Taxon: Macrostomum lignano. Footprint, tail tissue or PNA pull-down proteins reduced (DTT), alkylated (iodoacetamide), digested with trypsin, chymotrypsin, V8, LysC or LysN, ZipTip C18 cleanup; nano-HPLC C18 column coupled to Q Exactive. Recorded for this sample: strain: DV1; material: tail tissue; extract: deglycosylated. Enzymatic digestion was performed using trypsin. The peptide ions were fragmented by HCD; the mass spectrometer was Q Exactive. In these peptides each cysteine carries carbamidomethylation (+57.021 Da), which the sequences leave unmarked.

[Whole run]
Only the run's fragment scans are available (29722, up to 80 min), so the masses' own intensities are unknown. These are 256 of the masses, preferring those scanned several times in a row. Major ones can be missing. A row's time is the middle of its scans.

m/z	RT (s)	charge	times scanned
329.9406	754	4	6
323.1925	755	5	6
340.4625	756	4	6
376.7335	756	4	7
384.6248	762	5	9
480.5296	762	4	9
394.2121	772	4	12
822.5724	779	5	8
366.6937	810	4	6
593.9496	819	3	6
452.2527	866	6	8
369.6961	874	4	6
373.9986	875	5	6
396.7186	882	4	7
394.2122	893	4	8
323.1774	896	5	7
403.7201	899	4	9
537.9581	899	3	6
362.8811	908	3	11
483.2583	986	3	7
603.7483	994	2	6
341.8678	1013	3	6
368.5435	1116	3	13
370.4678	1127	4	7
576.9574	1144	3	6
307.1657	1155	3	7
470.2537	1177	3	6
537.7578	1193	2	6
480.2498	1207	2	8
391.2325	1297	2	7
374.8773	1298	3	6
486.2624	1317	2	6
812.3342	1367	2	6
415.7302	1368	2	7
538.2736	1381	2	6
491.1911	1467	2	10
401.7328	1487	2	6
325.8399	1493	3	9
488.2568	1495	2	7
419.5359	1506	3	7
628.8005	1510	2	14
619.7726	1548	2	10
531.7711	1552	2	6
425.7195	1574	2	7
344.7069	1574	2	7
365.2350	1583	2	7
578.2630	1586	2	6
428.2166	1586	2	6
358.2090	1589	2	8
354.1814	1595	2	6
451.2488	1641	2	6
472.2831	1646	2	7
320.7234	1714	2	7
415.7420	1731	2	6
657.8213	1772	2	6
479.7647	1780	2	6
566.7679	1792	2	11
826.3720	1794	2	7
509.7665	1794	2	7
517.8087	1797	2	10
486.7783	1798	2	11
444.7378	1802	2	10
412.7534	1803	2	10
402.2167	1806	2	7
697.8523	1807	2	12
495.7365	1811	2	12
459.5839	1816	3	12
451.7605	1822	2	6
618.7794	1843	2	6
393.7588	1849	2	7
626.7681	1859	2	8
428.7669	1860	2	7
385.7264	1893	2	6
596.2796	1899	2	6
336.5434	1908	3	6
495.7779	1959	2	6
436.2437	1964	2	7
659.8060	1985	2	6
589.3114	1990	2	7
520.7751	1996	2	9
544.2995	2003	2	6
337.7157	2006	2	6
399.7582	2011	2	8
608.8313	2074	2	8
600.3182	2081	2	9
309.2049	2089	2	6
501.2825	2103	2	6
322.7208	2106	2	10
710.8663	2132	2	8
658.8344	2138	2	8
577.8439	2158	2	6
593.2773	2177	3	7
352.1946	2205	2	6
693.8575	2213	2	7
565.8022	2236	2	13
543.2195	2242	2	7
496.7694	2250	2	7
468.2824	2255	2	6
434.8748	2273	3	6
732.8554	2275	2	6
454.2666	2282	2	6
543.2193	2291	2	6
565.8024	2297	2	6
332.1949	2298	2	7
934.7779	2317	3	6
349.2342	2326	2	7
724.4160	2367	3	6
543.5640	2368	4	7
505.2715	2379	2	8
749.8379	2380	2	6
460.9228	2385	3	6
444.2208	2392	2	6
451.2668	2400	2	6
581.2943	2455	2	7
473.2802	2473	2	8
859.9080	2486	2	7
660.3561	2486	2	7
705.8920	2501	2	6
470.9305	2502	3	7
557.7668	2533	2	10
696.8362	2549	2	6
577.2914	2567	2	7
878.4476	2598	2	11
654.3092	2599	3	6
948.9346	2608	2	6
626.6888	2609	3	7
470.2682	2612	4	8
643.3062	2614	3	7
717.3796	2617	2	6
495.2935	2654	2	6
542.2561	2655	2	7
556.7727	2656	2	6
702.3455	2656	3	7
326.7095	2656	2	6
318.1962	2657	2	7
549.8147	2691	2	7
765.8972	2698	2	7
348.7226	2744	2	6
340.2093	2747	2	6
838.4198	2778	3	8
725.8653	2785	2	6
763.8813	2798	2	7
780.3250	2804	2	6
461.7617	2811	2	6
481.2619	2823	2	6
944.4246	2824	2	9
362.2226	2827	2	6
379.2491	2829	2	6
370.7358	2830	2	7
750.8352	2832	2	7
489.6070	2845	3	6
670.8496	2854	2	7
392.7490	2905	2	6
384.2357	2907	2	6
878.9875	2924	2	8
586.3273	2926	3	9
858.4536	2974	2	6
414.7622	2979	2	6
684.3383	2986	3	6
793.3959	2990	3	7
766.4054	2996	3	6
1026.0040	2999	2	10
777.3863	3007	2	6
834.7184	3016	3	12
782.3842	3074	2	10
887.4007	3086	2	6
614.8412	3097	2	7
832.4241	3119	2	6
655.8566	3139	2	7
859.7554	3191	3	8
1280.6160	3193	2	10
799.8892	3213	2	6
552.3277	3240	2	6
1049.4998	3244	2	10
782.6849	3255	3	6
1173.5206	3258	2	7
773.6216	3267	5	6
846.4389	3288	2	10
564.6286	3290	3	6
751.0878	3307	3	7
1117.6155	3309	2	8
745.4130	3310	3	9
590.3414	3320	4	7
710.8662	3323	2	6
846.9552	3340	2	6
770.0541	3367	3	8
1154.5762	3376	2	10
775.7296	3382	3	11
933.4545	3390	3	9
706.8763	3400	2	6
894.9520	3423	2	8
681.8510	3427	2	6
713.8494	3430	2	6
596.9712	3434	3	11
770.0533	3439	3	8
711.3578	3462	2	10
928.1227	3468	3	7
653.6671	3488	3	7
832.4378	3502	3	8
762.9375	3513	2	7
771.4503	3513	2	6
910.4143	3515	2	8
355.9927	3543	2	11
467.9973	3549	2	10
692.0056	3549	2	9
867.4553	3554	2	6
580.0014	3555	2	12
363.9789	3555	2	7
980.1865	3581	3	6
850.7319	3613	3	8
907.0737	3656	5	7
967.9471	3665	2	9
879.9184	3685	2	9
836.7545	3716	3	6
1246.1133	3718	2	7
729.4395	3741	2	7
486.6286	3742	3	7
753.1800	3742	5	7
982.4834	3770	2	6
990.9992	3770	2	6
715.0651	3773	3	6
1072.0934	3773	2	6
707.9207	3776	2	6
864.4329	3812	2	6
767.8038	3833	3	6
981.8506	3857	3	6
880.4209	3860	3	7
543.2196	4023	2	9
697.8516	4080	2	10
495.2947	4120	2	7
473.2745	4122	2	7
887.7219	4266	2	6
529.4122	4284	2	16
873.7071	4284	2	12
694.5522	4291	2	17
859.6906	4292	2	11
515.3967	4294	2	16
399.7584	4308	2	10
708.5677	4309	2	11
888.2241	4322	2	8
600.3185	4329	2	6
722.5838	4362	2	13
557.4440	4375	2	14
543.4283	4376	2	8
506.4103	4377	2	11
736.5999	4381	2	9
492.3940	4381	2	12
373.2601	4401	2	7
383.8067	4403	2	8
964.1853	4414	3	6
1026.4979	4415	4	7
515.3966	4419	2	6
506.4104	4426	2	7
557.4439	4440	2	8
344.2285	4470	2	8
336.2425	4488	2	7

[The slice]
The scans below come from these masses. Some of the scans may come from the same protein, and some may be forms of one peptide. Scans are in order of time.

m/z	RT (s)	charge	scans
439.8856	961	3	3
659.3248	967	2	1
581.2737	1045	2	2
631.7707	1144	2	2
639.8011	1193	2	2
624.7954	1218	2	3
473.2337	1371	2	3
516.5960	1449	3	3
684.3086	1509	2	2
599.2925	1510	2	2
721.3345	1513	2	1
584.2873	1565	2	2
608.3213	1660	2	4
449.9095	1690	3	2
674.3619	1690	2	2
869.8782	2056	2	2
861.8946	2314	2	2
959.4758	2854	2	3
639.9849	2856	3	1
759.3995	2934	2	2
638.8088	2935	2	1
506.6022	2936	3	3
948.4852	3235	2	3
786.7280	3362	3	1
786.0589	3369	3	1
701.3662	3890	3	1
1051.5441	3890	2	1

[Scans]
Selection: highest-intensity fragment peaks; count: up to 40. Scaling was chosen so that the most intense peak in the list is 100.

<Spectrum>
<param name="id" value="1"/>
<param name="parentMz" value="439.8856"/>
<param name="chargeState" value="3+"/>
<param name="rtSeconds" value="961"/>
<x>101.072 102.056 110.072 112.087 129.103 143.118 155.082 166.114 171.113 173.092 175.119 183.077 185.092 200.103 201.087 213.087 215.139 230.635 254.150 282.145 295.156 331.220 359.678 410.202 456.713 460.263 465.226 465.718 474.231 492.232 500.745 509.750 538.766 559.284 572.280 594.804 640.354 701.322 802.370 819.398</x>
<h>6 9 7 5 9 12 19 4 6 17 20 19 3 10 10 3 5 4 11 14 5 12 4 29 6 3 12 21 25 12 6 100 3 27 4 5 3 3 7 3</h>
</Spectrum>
Plausible peptides:
1) EAVAQTEEERR (firm)
Protein: a variant or close relative of Uncharacterized protein (BOX15_Mlig010720g2, A0A267EM05)
Interpreted peaks: 509.750: y8²⁺; 410.202: y6²⁺; 559.284: y9²⁺; 474.231: y7²⁺; 465.718: y7-NH3²⁺; 175.119: y1; 183.077: b2-H2O; 173.092: a2; 282.145: b3-H2O; 143.118: int. AV-CO; 465.226: y7-H2O²⁺; 331.220: y2; 200.103: int. AQ; 201.087: b2; 102.056: a1; 802.370: y6-NH3; 101.072: imm. Q; 171.113: int. AV; 500.745: y8-H2O²⁺; 112.087: imm. R-NH3; 295.156: y4²⁺; 594.804: y10²⁺; 230.635: y3²⁺; 166.114: y2²⁺; 572.280: y4-NH3; 359.678: y5²⁺; 819.398: y6; 701.322: y5-NH3; 460.263: y3

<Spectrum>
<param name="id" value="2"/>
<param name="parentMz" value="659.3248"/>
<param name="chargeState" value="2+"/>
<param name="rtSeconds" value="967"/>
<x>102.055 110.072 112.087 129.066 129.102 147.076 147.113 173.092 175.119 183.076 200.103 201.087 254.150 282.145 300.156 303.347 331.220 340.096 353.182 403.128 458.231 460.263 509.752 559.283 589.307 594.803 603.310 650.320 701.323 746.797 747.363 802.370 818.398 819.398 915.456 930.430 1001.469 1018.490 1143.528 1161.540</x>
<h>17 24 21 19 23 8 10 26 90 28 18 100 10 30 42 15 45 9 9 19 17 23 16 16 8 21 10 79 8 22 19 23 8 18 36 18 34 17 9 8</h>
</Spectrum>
Same neutral mass as scan 1, at another charge and at about the same time. Recurring here: that scan's b2, y1, y2, y3, y6, y8²⁺, y9²⁺ and y10²⁺.
Plausible peptides:
1) EAVAQTEEERR (firm)
Protein: a variant or close relative of Uncharacterized protein (BOX15_Mlig010720g2, A0A267EM05)
Interpreted peaks: 201.087: b2; 175.119: y1; 650.320: precursor-H2O²⁺; 331.220: y2; 300.156: b3; 1001.469: y8-NH3; 282.145: b3-H2O; 183.076: b2-H2O; 173.092: a2; 460.263: y3; 802.370: y6-NH3; 112.087: imm. R-NH3; 594.803: y10²⁺; 930.430: y7-NH3; 819.398: y6; 200.103: int. AQ; 102.055: a1; 1018.490: y8; 509.752: y8²⁺; 559.283: y9²⁺; 353.182: b4-H2O; 1143.528: b10; 701.323: y5-NH3; 589.307: y4

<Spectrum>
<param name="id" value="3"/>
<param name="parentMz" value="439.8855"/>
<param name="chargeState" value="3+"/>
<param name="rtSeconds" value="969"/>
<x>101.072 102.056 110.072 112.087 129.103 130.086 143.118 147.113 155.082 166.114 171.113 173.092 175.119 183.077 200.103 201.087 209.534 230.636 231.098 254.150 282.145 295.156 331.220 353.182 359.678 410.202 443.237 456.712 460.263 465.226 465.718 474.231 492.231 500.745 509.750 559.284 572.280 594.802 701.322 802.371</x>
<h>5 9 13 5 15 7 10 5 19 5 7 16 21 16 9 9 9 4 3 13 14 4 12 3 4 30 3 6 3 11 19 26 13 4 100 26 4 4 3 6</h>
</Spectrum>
The same precursor as scan 1 and at about the same time. Recurring here: that scan's y3²⁺, y4²⁺, y5²⁺, y6²⁺, y7²⁺, y8²⁺, y9²⁺ and y10²⁺.
Plausible peptides:
1) EAVAQTEEERR (firm)
Protein: a variant or close relative of Uncharacterized protein (BOX15_Mlig010720g2, A0A267EM05)
Interpreted peaks: 509.750: y8²⁺; 410.202: y6²⁺; 474.231: y7²⁺; 559.284: y9²⁺; 175.119: y1; 465.718: y7-NH3²⁺; 173.092: a2; 183.077: b2-H2O; 282.145: b3-H2O; 331.220: y2; 465.226: y7-H2O²⁺; 143.118: int. AV-CO; 200.103: int. AQ; 201.087: b2; 102.056: a1; 171.113: int. AV; 802.371: y6-NH3; 101.072: imm. Q; 112.087: imm. R-NH3; 166.114: y2²⁺; 594.802: y10²⁺; 572.280: y4-NH3; 359.678: y5²⁺; 500.745: y8-H2O²⁺; 295.156: y4²⁺; 230.636: y3²⁺; 460.263: y3; 443.237: y3-NH3; 231.098: int. TE; 353.182: b4-H2O; 701.322: y5-NH3

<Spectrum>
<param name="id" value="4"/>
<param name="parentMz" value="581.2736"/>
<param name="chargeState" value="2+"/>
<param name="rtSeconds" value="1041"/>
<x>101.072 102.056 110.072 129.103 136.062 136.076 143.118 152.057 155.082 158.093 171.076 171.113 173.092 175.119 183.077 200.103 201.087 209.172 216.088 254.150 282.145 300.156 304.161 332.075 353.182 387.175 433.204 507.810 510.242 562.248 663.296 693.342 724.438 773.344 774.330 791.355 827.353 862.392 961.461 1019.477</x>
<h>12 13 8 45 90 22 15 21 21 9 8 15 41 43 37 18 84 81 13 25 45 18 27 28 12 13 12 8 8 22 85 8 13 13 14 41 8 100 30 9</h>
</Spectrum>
Relative to scan 3, this peptide measures about 156.10 Da lighter. The peaks in common include that scan's b2 and y1. Shifted by that mass: scan 3's y3 to 304.161 (y2 here).
Plausible peptides:
1) EAVAQTEEER (firm)
Protein: a variant or close relative of Uncharacterized protein (BOX15_Mlig010720g2, A0A267EM05)
Interpreted peaks: 862.392: y7; 663.296: y5; 201.087: b2; 282.145: b3-H2O; 175.119: y1; 173.092: a2; 791.355: y6; 183.077: b2-H2O; 961.461: y8; 304.161: y2; 562.248: y4; 200.103: int. AQ; 300.156: b3; 143.118: int. AV-CO; 171.113: int. AV; 774.330: y6-NH3; 773.344: y6-H2O; 102.056: a1; 387.175: y6-H2O²⁺; 433.204: y3; 353.182: b4-H2O; 101.072: imm. Q; 158.093: y1-NH3

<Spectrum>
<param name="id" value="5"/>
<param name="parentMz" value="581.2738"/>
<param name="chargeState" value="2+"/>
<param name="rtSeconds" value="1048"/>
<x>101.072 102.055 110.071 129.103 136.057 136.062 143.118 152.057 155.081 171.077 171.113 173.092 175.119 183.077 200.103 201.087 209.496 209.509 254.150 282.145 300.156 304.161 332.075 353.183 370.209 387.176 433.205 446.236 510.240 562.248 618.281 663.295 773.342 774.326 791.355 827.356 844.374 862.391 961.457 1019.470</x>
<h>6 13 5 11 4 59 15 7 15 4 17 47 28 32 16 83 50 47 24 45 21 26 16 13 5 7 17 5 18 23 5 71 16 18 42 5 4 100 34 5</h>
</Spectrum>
The same precursor as scan 4 and at about the same time. The peaks in common include that scan's y1, y2, y3, y4, y5, y6, y7 and y8.
Plausible peptides:
1) EAVAQTEEER (firm)
Protein: a variant or close relative of Uncharacterized protein (BOX15_Mlig010720g2, A0A267EM05)
Interpreted peaks: 862.391: y7; 201.087: b2; 663.295: y5; 173.092: a2; 282.145: b3-H2O; 791.355: y6; 961.457: y8; 183.077: b2-H2O; 175.119: y1; 304.161: y2; 562.248: y4; 300.156: b3; 774.326: y6-NH3; 433.205: y3; 171.113: int. AV; 773.342: y6-H2O; 200.103: int. AQ; 143.118: int. AV-CO; 102.055: a1; 353.183: b4-H2O; 387.176: y6-H2O²⁺; 101.072: imm. Q; 370.209: int. AVAQ; 844.374: y7-H2O

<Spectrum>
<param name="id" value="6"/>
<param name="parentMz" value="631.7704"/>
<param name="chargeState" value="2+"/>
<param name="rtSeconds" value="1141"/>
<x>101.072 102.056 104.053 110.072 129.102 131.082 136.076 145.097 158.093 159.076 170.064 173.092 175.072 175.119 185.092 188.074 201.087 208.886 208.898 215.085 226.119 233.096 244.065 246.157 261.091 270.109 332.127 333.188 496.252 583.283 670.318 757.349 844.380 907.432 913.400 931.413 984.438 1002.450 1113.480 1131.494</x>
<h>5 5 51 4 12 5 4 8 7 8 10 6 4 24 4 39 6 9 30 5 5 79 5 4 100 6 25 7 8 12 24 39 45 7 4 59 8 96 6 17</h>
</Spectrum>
Plausible peptides:
1) MEASSSSSYSAR (firm)
Protein: Uncharacterized protein (BOX15_Mlig010720g2, A0A267EM05)
Interpreted peaks: 261.091: b2; 1002.450: y10; 233.096: a2; 931.413: y9; 104.053: imm. M; 844.380: y8; 757.349: y7; 332.127: b3; 670.318: y6; 175.119: y1; 1131.494: y11; 583.283: y5; 496.252: y4; 984.438: y10-H2O; 159.076: int. AS; 158.093: y1-NH3; 333.188: y3; 201.087: int. EA; 173.092: int. EA-CO; 1113.480: y11-H2O; 102.056: imm. E; 131.082: int. AS-CO; 913.400: y9-H2O; 175.072: int. SS; 136.076: imm. Y; 246.157: y2

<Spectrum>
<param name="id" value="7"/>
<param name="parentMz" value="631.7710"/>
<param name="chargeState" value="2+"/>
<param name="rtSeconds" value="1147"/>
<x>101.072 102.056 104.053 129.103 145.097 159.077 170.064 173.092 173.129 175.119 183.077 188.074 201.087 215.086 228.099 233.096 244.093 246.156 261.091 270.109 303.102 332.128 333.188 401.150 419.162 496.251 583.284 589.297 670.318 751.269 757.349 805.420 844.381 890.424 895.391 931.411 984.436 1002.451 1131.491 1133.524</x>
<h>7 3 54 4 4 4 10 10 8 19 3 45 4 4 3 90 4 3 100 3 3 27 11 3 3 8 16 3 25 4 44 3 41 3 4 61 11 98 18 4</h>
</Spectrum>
The same precursor as scan 6 and at about the same time. The peaks in common include that scan's y4, y5, y6, y7, y8, y9, y10 and y11.
Plausible peptides:
1) MEASSSSSYSAR (firm)
Protein: Uncharacterized protein (BOX15_Mlig010720g2, A0A267EM05)
Interpreted peaks: 261.091: b2; 1002.451: y10; 233.096: a2; 931.411: y9; 104.053: imm. M; 757.349: y7; 844.381: y8; 332.128: b3; 670.318: y6; 175.119: y1; 1131.491: y11; 583.284: y5; 984.436: y10-H2O; 333.188: y3; 173.092: int. EA-CO; 496.251: y4; 159.077: int. AS; 201.087: int. EA; 246.156: y2; 102.056: imm. E; 183.077: int. EA-H2O; 419.162: b4; 401.150: b4-H2O

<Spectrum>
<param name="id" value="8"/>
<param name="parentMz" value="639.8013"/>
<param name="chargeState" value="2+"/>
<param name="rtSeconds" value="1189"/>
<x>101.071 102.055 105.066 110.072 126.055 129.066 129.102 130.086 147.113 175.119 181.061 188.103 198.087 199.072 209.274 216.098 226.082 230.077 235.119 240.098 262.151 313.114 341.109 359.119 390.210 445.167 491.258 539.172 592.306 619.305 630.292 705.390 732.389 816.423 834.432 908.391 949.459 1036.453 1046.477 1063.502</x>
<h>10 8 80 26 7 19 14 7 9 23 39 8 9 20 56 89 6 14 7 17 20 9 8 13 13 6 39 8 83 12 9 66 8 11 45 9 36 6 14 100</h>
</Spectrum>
Plausible peptides:
1) SQNDELTTQSR (firm)
Protein: a variant or close relative of Uncharacterized protein (BOX15_Mlig010720g2, A0A267EM05)
Interpreted peaks: 1063.502: y9; 216.098: b2; 592.306: y5; 705.390: y6; 834.432: y7; 491.258: y4; 949.459: y8; 175.119: y1; 262.151: y2; 199.072: b2-NH3; 230.077: int. ND; 1046.477: y9-NH3; 390.210: y3; 359.119: int. NDE; 816.423: y7-H2O; 101.071: imm. Q; 198.087: b2-H2O; 313.114: b3-NH3; 102.055: imm. E; 188.103: a2; 341.109: int. NDE-H2O; 445.167: b4

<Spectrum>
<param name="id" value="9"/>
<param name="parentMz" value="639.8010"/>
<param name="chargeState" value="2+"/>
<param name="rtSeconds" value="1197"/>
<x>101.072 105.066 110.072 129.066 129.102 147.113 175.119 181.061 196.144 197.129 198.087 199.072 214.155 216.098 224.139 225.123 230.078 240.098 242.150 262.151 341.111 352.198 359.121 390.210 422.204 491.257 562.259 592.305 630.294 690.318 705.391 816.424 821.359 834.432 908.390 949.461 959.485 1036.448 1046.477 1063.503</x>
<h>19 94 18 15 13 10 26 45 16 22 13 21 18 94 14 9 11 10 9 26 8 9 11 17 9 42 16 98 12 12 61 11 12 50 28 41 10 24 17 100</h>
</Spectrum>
Same precursor as scan 8 and at about the same time. Shared peaks include that scan's y2, y3, y4, y5, y6, y7, y8 and y9.
Plausible peptides:
1) SQNDELTTQSR (firm)
Protein: a variant or close relative of Uncharacterized protein (BOX15_Mlig010720g2, A0A267EM05)
Interpreted peaks: 1063.503: y9; 592.305: y5; 216.098: b2; 705.391: y6; 834.432: y7; 491.257: y4; 949.461: y8; 262.151: y2; 175.119: y1; 199.072: b2-NH3; 101.072: imm. Q; 1046.477: y9-NH3; 390.210: y3; 198.087: b2-H2O; 359.121: int. NDE; 230.078: int. ND; 816.424: y7-H2O; 341.111: int. NDE-H2O

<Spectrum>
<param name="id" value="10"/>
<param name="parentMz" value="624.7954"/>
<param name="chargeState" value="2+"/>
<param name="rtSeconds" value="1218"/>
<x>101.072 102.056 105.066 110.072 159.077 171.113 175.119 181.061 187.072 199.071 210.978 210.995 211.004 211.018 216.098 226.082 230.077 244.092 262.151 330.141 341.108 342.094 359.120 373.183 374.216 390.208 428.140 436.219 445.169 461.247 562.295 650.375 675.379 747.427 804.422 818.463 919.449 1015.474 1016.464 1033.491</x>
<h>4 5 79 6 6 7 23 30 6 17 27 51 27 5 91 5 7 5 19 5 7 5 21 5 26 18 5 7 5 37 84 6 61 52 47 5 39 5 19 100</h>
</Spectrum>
Plausible peptides:
1) SQNDELTAQSR (firm)
Protein: Uncharacterized protein (BOX15_Mlig010720g2, A0A267EM05)
Interpreted peaks: 1033.491: y9; 216.098: b2; 562.295: y5; 675.379: y6; 804.422: y7; 919.449: y8; 461.247: y4; 175.119: y1; 359.120: int. NDE; 262.151: y2; 1016.464: y9-NH3; 390.208: y3; 199.071: b2-NH3; 230.077: int. ND; 341.108: int. NDE-H2O; 330.141: b3; 445.169: b4; 373.183: y3-NH3; 102.056: imm. E; 428.140: b4-NH3; 1015.474: y9-H2O; 101.072: imm. Q

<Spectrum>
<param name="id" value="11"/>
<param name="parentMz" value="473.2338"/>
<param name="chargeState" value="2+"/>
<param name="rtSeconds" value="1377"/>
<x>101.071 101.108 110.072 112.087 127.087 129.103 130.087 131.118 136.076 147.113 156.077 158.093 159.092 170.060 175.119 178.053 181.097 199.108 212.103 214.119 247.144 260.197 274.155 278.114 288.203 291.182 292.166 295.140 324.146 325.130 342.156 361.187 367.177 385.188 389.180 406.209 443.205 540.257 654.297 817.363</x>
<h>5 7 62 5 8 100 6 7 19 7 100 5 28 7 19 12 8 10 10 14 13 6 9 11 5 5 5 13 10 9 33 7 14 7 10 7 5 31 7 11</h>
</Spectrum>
Plausible peptides:
1) KMNPNEGR (tentative)
Protein: Serine protease 12 (BOX15_Mlig012109g1, A0A267GUN8), if the peptide is right
Interpreted peaks: 175.119: y1; 817.363: y7; 361.187: y3; 101.108: a1; 112.087: imm. R-NH3; 158.093: y1-NH3

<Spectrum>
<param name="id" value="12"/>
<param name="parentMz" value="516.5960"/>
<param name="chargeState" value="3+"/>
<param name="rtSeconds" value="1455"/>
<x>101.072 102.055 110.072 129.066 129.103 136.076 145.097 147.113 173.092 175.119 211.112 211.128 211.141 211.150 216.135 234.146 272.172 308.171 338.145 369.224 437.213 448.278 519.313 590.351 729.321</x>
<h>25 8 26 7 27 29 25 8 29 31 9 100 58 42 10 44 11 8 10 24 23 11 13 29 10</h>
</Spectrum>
Plausible peptides:
1) VAHEYETQAATLSK (firm)
Protein: Uncharacterized protein (BOX15_Mlig010720g2, A0A267EM05)
Interpreted peaks: 234.146: y2; 590.351: y6; 136.076: imm. Y; 129.103: y1-H2O; 110.072: imm. H; 101.072: imm. Q; 437.213: b4; 519.313: y5; 448.278: y4; 338.145: int. AHE; 729.321: b6; 216.135: y2-H2O; 308.171: b3; 102.055: imm. E; 147.113: y1

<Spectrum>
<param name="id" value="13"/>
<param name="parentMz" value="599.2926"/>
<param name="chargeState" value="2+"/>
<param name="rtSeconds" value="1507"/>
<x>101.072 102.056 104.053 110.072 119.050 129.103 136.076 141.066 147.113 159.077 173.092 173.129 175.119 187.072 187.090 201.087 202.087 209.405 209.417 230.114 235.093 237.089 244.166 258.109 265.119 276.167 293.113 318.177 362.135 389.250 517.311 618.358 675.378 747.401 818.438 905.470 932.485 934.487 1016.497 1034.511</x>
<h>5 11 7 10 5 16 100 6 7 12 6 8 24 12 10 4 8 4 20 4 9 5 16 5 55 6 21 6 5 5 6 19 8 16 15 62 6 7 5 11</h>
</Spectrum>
Plausible peptides:
1) YESAETQLTR (firm)
Protein: Uncharacterized protein (BOX15_Mlig010720g2, A0A267EM05)
Interpreted peaks: 136.076: imm. Y; 905.470: y8; 265.119: a2; 175.119: y1; 293.113: b2; 618.358: y5; 747.401: y6; 818.438: y7; 159.077: int. SA; 102.056: imm. E; 1034.511: y9; 517.311: y4; 141.066: int. SA-H2O; 276.167: y2; 173.092: int. AE-CO; 1016.497: y9-H2O; 101.072: imm. Q; 389.250: y3; 362.135: b3-H2O; 230.114: int. TQ; 201.087: int. AE

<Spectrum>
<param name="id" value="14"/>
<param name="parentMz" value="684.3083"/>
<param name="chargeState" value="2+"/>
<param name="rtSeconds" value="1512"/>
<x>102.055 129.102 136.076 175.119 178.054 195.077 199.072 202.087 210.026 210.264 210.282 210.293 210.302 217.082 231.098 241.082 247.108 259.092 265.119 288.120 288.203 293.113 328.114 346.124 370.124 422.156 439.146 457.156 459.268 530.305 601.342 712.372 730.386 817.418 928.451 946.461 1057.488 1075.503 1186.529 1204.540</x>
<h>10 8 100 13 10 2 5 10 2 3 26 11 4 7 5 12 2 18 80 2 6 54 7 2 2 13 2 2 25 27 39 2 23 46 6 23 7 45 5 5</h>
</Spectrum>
Plausible peptides:
1) YEEESEAAGNLR (firm)
Protein: Uncharacterized protein (BOX15_Mlig010720g2, A0A267EM05)
Interpreted peaks: 136.076: imm. Y; 265.119: a2; 293.113: b2; 817.418: y8; 1075.503: y10; 601.342: y6; 530.305: y5; 459.268: y4; 946.461: y9; 730.386: y7; 259.092: int. EE; 422.156: b3; 175.119: y1; 241.082: int. EE-H2O; 102.055: imm. E; 217.082: int. ES; 1057.488: y10-H2O; 328.114: int. EES-H2O; 928.451: y9-H2O; 288.203: y2; 1204.540: y11; 199.072: int. ES-H2O; 1186.529: y11-H2O; 231.098: int. EE-CO; 346.124: int. EES; 288.120: int. SEA; 712.372: y7-H2O

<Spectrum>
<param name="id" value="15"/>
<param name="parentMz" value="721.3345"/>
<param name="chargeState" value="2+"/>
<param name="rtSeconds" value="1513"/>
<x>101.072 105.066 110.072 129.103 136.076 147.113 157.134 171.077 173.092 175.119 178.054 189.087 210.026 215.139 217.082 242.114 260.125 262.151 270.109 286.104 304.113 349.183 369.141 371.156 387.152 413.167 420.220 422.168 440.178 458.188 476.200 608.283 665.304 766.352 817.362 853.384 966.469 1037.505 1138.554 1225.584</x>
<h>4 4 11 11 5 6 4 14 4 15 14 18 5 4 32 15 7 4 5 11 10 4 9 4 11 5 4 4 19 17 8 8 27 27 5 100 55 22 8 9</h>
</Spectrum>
Plausible peptides:
1) SESTAISTGGMASSR (firm)
Protein: Uncharacterized protein (BOX15_Mlig010720g2, A0A267EM05)
Interpreted peaks: 853.384: y9; 966.469: y10; 217.082: b2; 766.352: y8; 665.304: y7; 1037.505: y11; 189.087: a2; 458.188: b5-H2O; 175.119: y1; 242.114: int. STA-H2O; 387.152: b4-H2O; 286.104: b3-H2O; 304.113: b3; 1225.584: y13; 476.200: b5; 1138.554: y12; 608.283: y6; 260.125: int. STA; 420.220: y4; 173.092: int. TA; 262.151: y2; 349.183: y3

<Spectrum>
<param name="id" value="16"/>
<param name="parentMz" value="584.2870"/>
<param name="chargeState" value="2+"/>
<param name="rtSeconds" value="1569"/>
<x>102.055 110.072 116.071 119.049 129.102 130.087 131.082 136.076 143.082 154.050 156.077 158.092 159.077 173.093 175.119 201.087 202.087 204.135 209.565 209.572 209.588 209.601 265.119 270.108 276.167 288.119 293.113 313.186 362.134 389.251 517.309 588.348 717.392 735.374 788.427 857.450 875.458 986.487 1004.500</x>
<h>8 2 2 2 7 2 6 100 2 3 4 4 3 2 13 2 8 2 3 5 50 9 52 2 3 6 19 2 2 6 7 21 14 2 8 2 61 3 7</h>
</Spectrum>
Plausible peptides:
1) YESAEAQLTR (firm)
Protein: a variant or close relative of Uncharacterized protein (BOX15_Mlig010720g2, A0A267EM05)
Interpreted peaks: 136.076: imm. Y; 875.458: y8; 265.119: a2; 588.348: y5; 293.113: b2; 717.392: y6; 175.119: y1; 788.427: y7; 102.055: imm. E; 1004.500: y9; 517.309: y4; 131.082: int. SA-CO; 389.251: y3; 288.119: int. ESA; 158.092: y1-NH3; 276.167: y2; 159.077: int. SA; 986.487: y9-H2O; 313.186: int. AQL; 857.450: y8-H2O; 270.108: int. ESA-H2O; 362.134: b3-H2O; 173.093: int. AE-CO; 201.087: int. AE

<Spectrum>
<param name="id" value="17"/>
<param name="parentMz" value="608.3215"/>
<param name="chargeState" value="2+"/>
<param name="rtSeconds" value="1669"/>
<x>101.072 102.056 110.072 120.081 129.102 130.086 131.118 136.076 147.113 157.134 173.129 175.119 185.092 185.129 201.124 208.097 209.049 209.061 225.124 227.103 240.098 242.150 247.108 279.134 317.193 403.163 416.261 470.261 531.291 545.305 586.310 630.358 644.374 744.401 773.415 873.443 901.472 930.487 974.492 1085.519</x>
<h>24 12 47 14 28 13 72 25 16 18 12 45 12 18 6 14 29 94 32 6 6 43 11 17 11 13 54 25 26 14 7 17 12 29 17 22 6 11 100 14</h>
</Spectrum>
Plausible peptides:
1) LQTENVDLQR (firm)
Protein: Uncharacterized protein (BOX15_Mlig010720g2, A0A267EM05)
Interpreted peaks: 974.492: y8; 416.261: y3; 175.119: y1; 242.150: b2; 225.124: b2-NH3; 744.401: y6; 531.291: y4; 101.072: imm. Q; 873.443: y7; 630.358: y5; 1085.519: y9-NH3; 102.056: imm. E

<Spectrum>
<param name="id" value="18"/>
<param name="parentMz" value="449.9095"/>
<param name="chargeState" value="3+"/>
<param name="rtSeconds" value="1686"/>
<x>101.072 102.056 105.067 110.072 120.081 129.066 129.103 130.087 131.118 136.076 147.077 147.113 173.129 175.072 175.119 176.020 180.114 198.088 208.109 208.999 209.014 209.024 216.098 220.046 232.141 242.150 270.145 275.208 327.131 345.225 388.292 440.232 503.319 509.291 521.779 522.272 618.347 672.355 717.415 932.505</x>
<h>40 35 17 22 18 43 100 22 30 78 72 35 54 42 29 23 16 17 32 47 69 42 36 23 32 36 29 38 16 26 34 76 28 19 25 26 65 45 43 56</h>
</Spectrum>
Plausible peptides:
1) SSLQSQVDDLKK (firm)
Protein: Uncharacterized protein (BOX15_Mlig010720g2, A0A267EM05)
Interpreted peaks: 129.103: y1-H2O; 147.077: a2; 618.347: y5; 932.505: y8; 717.415: y6; 175.072: b2; 101.072: imm. Q; 275.208: y2; 147.113: y1; 388.292: y3; 270.145: b3-H2O; 503.319: y4; 522.272: y9-NH3²⁺; 521.779: y9-H2O²⁺; 130.087: y1-NH3

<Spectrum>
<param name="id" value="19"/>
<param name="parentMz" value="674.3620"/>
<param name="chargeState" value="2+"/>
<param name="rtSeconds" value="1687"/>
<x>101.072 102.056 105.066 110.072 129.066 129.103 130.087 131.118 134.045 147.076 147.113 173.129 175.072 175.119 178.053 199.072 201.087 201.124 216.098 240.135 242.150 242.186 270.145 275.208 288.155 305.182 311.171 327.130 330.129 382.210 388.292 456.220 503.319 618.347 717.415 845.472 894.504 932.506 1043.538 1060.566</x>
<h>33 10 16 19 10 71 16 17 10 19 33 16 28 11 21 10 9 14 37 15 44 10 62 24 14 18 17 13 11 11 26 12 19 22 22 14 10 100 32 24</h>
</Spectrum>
The same neutral mass as scan 18, at another charge and at about the same time. Shared peaks include that scan's b2, y1, y2, y3, y4, y5, y6 and y8.
Plausible peptides:
1) SSLQSQVDDLKK (firm)
Protein: Uncharacterized protein (BOX15_Mlig010720g2, A0A267EM05)
Interpreted peaks: 932.506: y8; 129.103: y1-H2O; 270.145: b3-H2O; 242.150: int. LQ; 216.098: int. QS; 147.113: y1; 101.072: imm. Q; 1043.538: y9-NH3; 175.072: b2; 388.292: y3; 275.208: y2; 1060.566: y9; 618.347: y5; 717.415: y6; 147.076: a2; 503.319: y4; 173.129: int. SL-CO; 130.087: y1-NH3; 288.155: b3; 201.124: int. SL; 845.472: y7; 330.129: int. VDD; 242.186: int. LK

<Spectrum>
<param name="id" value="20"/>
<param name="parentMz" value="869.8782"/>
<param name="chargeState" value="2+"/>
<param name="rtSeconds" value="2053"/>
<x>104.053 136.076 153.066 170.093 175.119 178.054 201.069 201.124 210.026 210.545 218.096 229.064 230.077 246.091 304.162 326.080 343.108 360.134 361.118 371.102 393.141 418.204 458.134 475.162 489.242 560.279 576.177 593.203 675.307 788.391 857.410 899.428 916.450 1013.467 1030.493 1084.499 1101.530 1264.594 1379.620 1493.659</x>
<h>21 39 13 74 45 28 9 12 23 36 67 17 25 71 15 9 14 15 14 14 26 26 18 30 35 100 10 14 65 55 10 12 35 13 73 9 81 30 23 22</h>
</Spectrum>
Plausible peptides:
1) NMNDYANQLDAANER (firm)
Protein: Uncharacterized protein (BOX15_Mlig010720g2, A0A267EM05)
Interpreted peaks: 560.279: y5; 1101.530: y10; 1030.493: y9; 246.091: b2; 218.096: a2; 675.307: y6; 788.391: y7; 175.119: y1; 136.076: imm. Y; 916.450: y8; 489.242: y4; 1264.594: y11; 475.162: b4; 418.204: y3; 393.141: int. NDY; 230.077: int. ND; 1379.620: y12; 1493.659: y13; 104.053: imm. M; 458.134: b4-NH3; 229.064: b2-NH3; 360.134: b3; 304.162: y2; 361.118: int. MND; 343.108: b3-NH3; 1013.467: y9-NH3; 899.428: y8-NH3; 1084.499: y10-NH3

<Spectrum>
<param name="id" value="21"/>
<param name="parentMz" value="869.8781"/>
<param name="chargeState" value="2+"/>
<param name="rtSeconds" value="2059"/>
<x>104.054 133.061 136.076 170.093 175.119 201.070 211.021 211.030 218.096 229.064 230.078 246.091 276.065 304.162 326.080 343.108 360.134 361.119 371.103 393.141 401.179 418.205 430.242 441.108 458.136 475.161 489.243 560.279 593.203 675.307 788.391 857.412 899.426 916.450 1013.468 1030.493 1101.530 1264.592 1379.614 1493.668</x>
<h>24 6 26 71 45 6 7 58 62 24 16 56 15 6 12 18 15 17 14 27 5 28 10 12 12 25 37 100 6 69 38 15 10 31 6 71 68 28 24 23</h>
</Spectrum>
The same precursor as scan 20 and at about the same time. The peaks in common include scan 20's y6, y7, y8, y9, y10, y11, y12 and y13.
Plausible peptides:
1) NMNDYANQLDAANER (firm)
Protein: Uncharacterized protein (BOX15_Mlig010720g2, A0A267EM05)
Interpreted peaks: 560.279: y5; 1030.493: y9; 675.307: y6; 1101.530: y10; 218.096: a2; 246.091: b2; 175.119: y1; 788.391: y7; 489.243: y4; 916.450: y8; 1264.592: y11; 418.205: y3; 393.141: int. NDY; 136.076: imm. Y; 475.161: b4; 104.054: imm. M; 1379.614: y12; 229.064: b2-NH3; 1493.668: y13; 343.108: b3-NH3; 361.119: int. MND; 230.078: int. ND; 360.134: b3; 458.136: b4-NH3; 899.426: y8-NH3; 1013.468: y9-NH3; 304.162: y2; 401.179: y3-NH3

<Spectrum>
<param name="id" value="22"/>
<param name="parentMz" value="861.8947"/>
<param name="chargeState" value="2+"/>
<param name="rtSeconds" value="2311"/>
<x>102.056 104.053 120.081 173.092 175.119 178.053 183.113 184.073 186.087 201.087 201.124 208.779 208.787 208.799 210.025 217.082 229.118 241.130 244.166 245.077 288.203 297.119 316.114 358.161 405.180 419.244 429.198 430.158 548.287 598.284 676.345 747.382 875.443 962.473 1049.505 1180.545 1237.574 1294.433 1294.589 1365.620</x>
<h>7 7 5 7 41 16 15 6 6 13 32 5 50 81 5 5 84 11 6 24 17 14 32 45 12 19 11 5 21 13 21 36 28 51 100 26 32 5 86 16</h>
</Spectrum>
Plausible peptides:
1) LDEAGGMSSQAQEMLR (firm)
Protein: Uncharacterized protein (BOX15_Mlig010720g2, A0A267EM05)
Interpreted peaks: 1049.505: y9; 1294.589: y12; 229.118: b2; 962.473: y8; 358.161: b3; 175.119: y1; 747.382: y6; 316.114: int. DEA; 201.124: a2; 1237.574: y11; 875.443: y7; 1180.545: y10; 245.077: int. DE; 548.287: y4; 676.345: y5; 419.244: y3; 288.203: y2; 1365.620: y13; 201.087: int. EA; 429.198: b4; 102.056: imm. E; 173.092: int. EA-CO; 104.053: imm. M; 186.087: int. AGG; 217.082: int. DE-CO

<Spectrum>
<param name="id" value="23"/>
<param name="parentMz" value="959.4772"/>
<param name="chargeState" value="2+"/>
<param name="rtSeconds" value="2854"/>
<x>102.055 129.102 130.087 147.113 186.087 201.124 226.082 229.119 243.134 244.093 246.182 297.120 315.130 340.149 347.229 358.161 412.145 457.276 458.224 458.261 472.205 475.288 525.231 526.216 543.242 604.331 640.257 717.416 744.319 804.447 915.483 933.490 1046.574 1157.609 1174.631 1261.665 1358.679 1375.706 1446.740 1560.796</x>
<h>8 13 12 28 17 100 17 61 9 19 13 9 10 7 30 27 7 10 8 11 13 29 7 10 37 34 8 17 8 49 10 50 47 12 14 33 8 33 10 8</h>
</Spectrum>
Plausible peptides:
1) DLENANSQLESLEQTVK (firm)
Protein: Uncharacterized protein (BOX15_Mlig010720g2, A0A267EM05)
Interpreted peaks: 201.124: a2; 229.119: b2; 933.490: y8; 804.447: y7; 1046.574: y9; 543.242: b5; 604.331: y5; 1261.665: y11; 1375.706: y12; 347.229: y3; 475.288: y4; 147.113: y1; 358.161: b3; 244.093: int. EN; 186.087: int. NA; 717.416: y6; 226.082: int. EN-H2O; 1174.631: y10; 129.102: y1-H2O; 472.205: b4; 246.182: y2; 130.087: y1-NH3; 1157.609: y10-NH3; 458.261: y4-NH3; 315.130: int. ENA; 1446.740: y13; 915.483: y8-H2O; 526.216: b5-NH3; 457.276: y4-H2O; 243.134: int. LE; 297.120: int. ENA-H2O; 102.055: imm. E; 744.319: b7; 640.257: b6-NH3; 1358.679: y12-NH3; 1560.796: y14; 458.224: int. SQLE; 525.231: b5-H2O; 340.149: b3-H2O

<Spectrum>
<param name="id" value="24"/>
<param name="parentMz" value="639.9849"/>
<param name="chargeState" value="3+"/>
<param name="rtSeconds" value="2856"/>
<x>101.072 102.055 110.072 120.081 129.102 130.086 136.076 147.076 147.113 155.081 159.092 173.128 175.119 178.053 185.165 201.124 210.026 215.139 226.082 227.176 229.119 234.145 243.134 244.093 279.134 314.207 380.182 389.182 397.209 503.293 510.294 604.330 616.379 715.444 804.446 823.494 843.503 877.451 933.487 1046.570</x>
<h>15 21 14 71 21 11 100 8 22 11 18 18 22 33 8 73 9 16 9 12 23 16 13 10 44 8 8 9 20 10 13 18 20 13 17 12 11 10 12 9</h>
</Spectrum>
Same neutral mass as scan 23, in a different charge state and at about the same time. Recurring here: that scan's b2, y1, y5, y7, y8 and y9.
Plausible peptides:
1) DLENANSQLESLEQTVK (good)
Protein: Uncharacterized protein (BOX15_Mlig010720g2, A0A267EM05)
Interpreted peaks: 201.124: a2; 229.119: b2; 147.113: y1; 129.102: y1-H2O; 102.055: imm. E; 604.330: y5; 804.446: y7; 101.072: imm. Q; 933.487: y8; 130.086: y1-NH3; 1046.570: y9

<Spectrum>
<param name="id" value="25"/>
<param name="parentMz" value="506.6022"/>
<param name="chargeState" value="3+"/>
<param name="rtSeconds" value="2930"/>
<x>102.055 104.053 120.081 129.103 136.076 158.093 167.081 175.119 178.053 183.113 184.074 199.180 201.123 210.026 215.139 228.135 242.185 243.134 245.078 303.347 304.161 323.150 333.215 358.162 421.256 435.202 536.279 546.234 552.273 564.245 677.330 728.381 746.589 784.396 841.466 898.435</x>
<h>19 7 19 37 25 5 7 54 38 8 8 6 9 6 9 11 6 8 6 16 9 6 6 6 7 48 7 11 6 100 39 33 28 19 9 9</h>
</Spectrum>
Plausible peptides:
1) IKELEDLLEMER (firm)
Protein: Uncharacterized protein (BOX15_Mlig010720g2, A0A267EM05)
Interpreted peaks: 564.245: y4; 175.119: y1; 435.202: y3; 677.330: y5; 728.381: b6; 102.055: imm. E; 546.234: y4-H2O; 841.466: b7; 215.139: int. EL-CO; 304.161: y2; 243.134: int. EL; 104.053: imm. M; 242.185: b2; 245.078: int. ED; 358.162: int. LED; 158.093: y1-NH3

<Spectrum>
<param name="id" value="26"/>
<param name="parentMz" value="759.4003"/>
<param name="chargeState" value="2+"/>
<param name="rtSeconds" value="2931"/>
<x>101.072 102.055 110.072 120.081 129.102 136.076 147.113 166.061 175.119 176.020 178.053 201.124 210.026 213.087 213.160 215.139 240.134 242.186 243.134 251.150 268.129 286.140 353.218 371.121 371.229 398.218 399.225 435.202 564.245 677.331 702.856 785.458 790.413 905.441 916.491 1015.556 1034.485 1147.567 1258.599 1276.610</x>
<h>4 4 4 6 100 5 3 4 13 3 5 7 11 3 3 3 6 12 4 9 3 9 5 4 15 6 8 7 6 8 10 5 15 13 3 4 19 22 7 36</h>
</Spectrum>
Same neutral mass as scan 25, in a different charge state and at about the same time. Shared peaks include scan 25's b2, y1, y3, y4 and y5.
Plausible peptides:
1) IKELEDLLEMER (firm)
Protein: Uncharacterized protein (BOX15_Mlig010720g2, A0A267EM05)
Interpreted peaks: 1276.610: y10; 1147.567: y9; 1034.485: y8; 790.413: y6; 371.229: b3; 175.119: y1; 905.441: y7; 242.186: b2; 702.856: y11²⁺; 677.331: y5; 1258.599: y10-H2O; 435.202: y3; 564.245: y4; 353.218: b3-H2O; 102.055: imm. E; 243.134: int. EL; 215.139: int. EL-CO

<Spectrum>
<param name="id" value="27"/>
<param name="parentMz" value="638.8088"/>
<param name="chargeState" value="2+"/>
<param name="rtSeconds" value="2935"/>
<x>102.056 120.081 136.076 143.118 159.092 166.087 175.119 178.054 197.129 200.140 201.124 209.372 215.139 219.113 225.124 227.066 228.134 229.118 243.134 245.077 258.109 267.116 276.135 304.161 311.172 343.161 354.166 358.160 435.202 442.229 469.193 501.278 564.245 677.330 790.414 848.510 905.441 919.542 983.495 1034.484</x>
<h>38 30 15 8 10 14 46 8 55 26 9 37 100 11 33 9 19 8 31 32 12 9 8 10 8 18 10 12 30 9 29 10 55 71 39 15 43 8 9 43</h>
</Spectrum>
Against scan 25, this peptide measures about 241.18 Da lighter. Recurring here: scan 25's y1, y2, y3, y4 and y5.
Plausible peptides:
1) ELEDLLEMER (firm)
Protein: Uncharacterized protein (BOX15_Mlig010720g2, A0A267EM05)
Interpreted peaks: 215.139: a2; 677.330: y5; 564.245: y4; 175.119: y1; 905.441: y7; 1034.484: y8; 790.414: y6; 102.056: a1; 225.124: b2-H2O; 245.077: int. ED; 243.134: b2; 435.202: y3; 469.193: b4-H2O; 358.160: int. LED; 354.166: b3-H2O; 304.161: y2; 227.066: int. ED-H2O; 201.124: int. DL-CO; 229.118: int. DL

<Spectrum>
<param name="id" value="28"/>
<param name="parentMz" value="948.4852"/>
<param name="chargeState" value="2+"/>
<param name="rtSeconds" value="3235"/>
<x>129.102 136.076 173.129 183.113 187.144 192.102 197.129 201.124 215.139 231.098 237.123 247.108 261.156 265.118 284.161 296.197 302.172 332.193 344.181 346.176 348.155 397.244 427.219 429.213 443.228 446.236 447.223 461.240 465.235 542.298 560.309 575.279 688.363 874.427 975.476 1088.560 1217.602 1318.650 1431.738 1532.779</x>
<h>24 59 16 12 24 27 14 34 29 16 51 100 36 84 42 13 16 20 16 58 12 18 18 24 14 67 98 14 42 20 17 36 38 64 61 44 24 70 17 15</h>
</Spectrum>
Plausible peptides:
1) YTVTITELTGELENANK (firm)
Protein: Uncharacterized protein (BOX15_Mlig010720g2, A0A267EM05)
Interpreted peaks: 247.108: b2-H2O; 447.223: b4-H2O; 265.118: b2; 1318.650: y12; 446.236: y4; 874.427: y8; 975.476: y9; 136.076: imm. Y; 346.176: b3-H2O; 237.123: a2; 1088.560: y10; 465.235: b4; 284.161: int. TVT-H2O; 688.363: y6; 261.156: y2; 575.279: y5; 201.124: int. TV; 215.139: int. TI; 429.213: y4-NH3; 1217.602: y11; 129.102: y1-H2O; 187.144: int. TI-CO; 332.193: y3; 1431.738: y13; 560.309: b5-H2O; 173.129: int. TV-CO; 344.181: int. ITE; 302.172: int. TVT; 231.098: int. TE; 1532.779: y14; 197.129: int. TI-H2O; 183.113: int. TV-H2O

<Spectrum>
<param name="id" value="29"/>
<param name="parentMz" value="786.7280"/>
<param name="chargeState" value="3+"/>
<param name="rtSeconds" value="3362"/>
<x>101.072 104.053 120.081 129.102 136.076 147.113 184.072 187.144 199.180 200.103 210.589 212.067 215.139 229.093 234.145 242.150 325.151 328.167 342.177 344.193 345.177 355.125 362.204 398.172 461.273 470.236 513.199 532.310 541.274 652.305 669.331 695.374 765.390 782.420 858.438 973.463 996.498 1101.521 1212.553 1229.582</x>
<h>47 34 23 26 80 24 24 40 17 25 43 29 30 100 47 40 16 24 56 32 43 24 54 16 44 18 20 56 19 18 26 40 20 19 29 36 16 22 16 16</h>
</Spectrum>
Plausible peptides:
1) NNLQAQLMTLQQDYYAVQSK selected as M+2 (firm)
Protein: Uncharacterized protein (BOX15_Mlig010720g2, A0A267EM05)
Interpreted peaks: 229.093: b2; 136.076: imm. Y; 532.310: y5; 342.177: b3; 362.204: y3; 234.145: y2; 101.072: imm. Q; 461.273: y4; 345.177: y3-NH3; 695.374: y6; 187.144: int. TL-CO; 242.150: int. LQ; 973.463: y8; 104.053: imm. M; 344.193: y3-H2O; 215.139: int. TL; 212.067: b2-NH3; 858.438: y7; 129.102: y1-H2O; 669.331: b6; 200.103: int. QA; 147.113: y1; 1101.521: y9; 513.199: int. DYYA; 765.390: b7-NH3; 541.274: b5; 782.420: b7; 470.236: b4; 652.305: b6-NH3; 325.151: b3-NH3; 1212.553: y10-NH3; 996.498: b9-H2O; 398.172: int. YYA; 1229.582: y10

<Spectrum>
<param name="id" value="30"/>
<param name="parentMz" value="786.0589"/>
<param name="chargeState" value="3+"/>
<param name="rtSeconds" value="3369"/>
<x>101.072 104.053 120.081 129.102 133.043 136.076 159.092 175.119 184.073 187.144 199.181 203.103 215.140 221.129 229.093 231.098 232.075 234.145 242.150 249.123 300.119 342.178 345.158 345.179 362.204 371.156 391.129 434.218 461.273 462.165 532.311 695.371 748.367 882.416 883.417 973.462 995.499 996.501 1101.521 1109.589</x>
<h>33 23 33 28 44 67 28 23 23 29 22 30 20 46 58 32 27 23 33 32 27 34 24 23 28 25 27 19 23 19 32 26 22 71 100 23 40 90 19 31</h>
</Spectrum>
Plausible peptides:
1) NNLQAQLMTLQQDYYAVQSK (good)
Protein: Uncharacterized protein (BOX15_Mlig010720g2, A0A267EM05)
Interpreted peaks: 996.501: b9-H2O; 136.076: imm. Y; 229.093: b2; 342.178: b3; 101.072: imm. Q; 532.311: y5; 1109.589: b10-H2O; 362.204: y3; 129.102: y1-H2O; 695.371: y6; 104.053: imm. M; 973.462: y8; 461.273: y4; 345.179: y3-NH3; 234.145: y2; 1101.521: y9
Probable second peptide in the scan: TECALLGYVEAMGR (2+), giving 175.119: y1; 231.098: b2; 391.129: b3; 434.218: y4; 462.165: b4; 882.416: y8; 995.499: y9

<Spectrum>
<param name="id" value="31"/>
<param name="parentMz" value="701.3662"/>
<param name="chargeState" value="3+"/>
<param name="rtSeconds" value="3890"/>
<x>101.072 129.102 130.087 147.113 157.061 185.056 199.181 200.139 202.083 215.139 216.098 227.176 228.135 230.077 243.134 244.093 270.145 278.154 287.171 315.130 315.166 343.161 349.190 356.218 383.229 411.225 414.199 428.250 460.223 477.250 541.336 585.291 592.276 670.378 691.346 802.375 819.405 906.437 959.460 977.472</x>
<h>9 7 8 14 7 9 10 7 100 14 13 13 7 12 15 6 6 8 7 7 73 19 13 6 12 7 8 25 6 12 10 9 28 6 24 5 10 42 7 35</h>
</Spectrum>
Plausible peptides:
1) SNLLIEIDNLASQVDQAMK (firm)
Protein: Uncharacterized protein (BOX15_Mlig010720g2, A0A267EM05)
Interpreted peaks: 202.083: b2; 315.166: b3; 906.437: y8; 977.472: y9; 592.276: y5; 428.250: b4; 691.346: y6; 343.161: int. IDN; 243.134: int. IE; 147.113: y1; 215.139: int. IE-CO; 349.190: y3; 216.098: int. SQ; 227.176: int. LL; 477.250: y4; 230.077: int. DN; 541.336: b5; 199.181: int. LL-CO; 819.405: y7; 101.072: imm. Q; 185.056: b2-NH3; 130.087: y1-NH3; 278.154: y2; 414.199: int. DNLA; 200.139: int. NL-CO; 959.460: y9-H2O; 411.225: b4-NH3; 228.135: int. NL; 287.171: a3; 129.102: y1-H2O; 315.130: int. DQA; 244.093: int. DQ; 670.378: b6; 460.223: y4-NH3; 356.218: int. LIE; 802.375: y7-NH3

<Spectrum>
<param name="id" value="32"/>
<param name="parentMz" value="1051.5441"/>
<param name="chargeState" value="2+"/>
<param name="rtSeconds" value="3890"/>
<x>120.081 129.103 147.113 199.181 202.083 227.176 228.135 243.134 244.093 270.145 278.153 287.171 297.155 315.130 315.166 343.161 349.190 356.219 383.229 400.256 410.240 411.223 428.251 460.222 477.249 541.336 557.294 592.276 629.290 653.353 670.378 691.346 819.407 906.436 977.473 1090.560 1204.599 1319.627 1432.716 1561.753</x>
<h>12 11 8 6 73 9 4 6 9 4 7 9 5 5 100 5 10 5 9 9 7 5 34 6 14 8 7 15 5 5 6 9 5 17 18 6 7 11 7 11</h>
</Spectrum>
The same neutral mass as scan 31, at another charge and at about the same time. Recurring here: that scan's y2, y3, y4, y5, y6, y7, y8 and y9.
Plausible peptides:
1) SNLLIEIDNLASQVDQAMK (firm)
Protein: Uncharacterized protein (BOX15_Mlig010720g2, A0A267EM05)
Interpreted peaks: 315.166: b3; 202.083: b2; 428.251: b4; 977.473: y9; 906.436: y8; 592.276: y5; 477.249: y4; 1319.627: y12; 129.103: y1-H2O; 1561.753: y14; 349.190: y3; 691.346: y6; 227.176: int. LL; 244.093: int. DQ; 400.256: a4; 287.171: a3; 541.336: b5; 147.113: y1; 1432.716: y13; 1204.599: y11; 410.240: b4-H2O; 278.153: y2; 670.378: b6; 243.134: int. IE; 199.181: int. LL-CO; 1090.560: y10; 460.222: y4-NH3; 411.223: b4-NH3; 356.219: int. LIE; 297.155: b3-H2O; 315.130: int. DQA; 819.407: y7; 343.161: int. IDN; 653.353: b6-NH3; 228.135: int. NL

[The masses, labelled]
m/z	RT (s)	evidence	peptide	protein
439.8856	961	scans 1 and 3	EAVAQTEEERR	a variant or close relative of Uncharacterized protein (A0A267EM05)
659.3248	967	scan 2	EAVAQTEEERR	a variant or close relative of Uncharacterized protein (A0A267EM05)
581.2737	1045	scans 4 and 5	EAVAQTEEER	a variant or close relative of Uncharacterized protein (A0A267EM05)
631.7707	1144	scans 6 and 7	MEASSSSSYSAR	Uncharacterized protein (A0A267EM05)
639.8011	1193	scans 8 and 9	SQNDELTTQSR	a variant or close relative of Uncharacterized protein (A0A267EM05)
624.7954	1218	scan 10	SQNDELTAQSR	Uncharacterized protein (A0A267EM05)
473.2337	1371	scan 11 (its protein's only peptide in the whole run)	KMNPNEGR (uncertain)	Serine protease 12 (A0A267GUN8), if the peptide is right (rests on one peptide)
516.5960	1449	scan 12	VAHEYETQAATLSK	Uncharacterized protein (A0A267EM05)
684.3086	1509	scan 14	YEEESEAAGNLR	Uncharacterized protein (A0A267EM05)
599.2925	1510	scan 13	YESAETQLTR	Uncharacterized protein (A0A267EM05)
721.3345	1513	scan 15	SESTAISTGGMASSR	Uncharacterized protein (A0A267EM05)
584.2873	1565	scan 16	YESAEAQLTR	a variant or close relative of Uncharacterized protein (A0A267EM05)
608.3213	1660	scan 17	LQTENVDLQR	Uncharacterized protein (A0A267EM05)
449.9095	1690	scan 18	SSLQSQVDDLKK	Uncharacterized protein (A0A267EM05)
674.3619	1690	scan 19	SSLQSQVDDLKK	Uncharacterized protein (A0A267EM05)
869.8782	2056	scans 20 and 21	NMNDYANQLDAANER	Uncharacterized protein (A0A267EM05)
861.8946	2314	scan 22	LDEAGGMSSQAQEMLR	Uncharacterized protein (A0A267EM05)
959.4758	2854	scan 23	DLENANSQLESLEQTVK	Uncharacterized protein (A0A267EM05)
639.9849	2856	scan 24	DLENANSQLESLEQTVK	Uncharacterized protein (A0A267EM05)
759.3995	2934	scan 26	IKELEDLLEMER	Uncharacterized protein (A0A267EM05)
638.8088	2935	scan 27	ELEDLLEMER	Uncharacterized protein (A0A267EM05)
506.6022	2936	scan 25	IKELEDLLEMER	Uncharacterized protein (A0A267EM05)
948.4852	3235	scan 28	YTVTITELTGELENANK	Uncharacterized protein (A0A267EM05)
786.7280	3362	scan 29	NNLQAQLMTLQQDYYAVQSK selected as M+2	Uncharacterized protein (A0A267EM05)
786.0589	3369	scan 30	NNLQAQLMTLQQDYYAVQSK	Uncharacterized protein (A0A267EM05)
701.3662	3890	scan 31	SNLLIEIDNLASQVDQAMK	Uncharacterized protein (A0A267EM05)
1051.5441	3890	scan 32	SNLLIEIDNLASQVDQAMK	Uncharacterized protein (A0A267EM05)

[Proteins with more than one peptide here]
- Scans 1, 2, 3, 4, 5, 6, 7, 8, 9, 10, 12, 13, 14, 15, 16, 17, 18, 19, 20, 21, 22, 23, 24, 25, 26, 27, 28, 29, 30, 31 and 32: 20 peptides of Uncharacterized protein (BOX15_Mlig010720g2, A0A267EM05) or of its close relatives.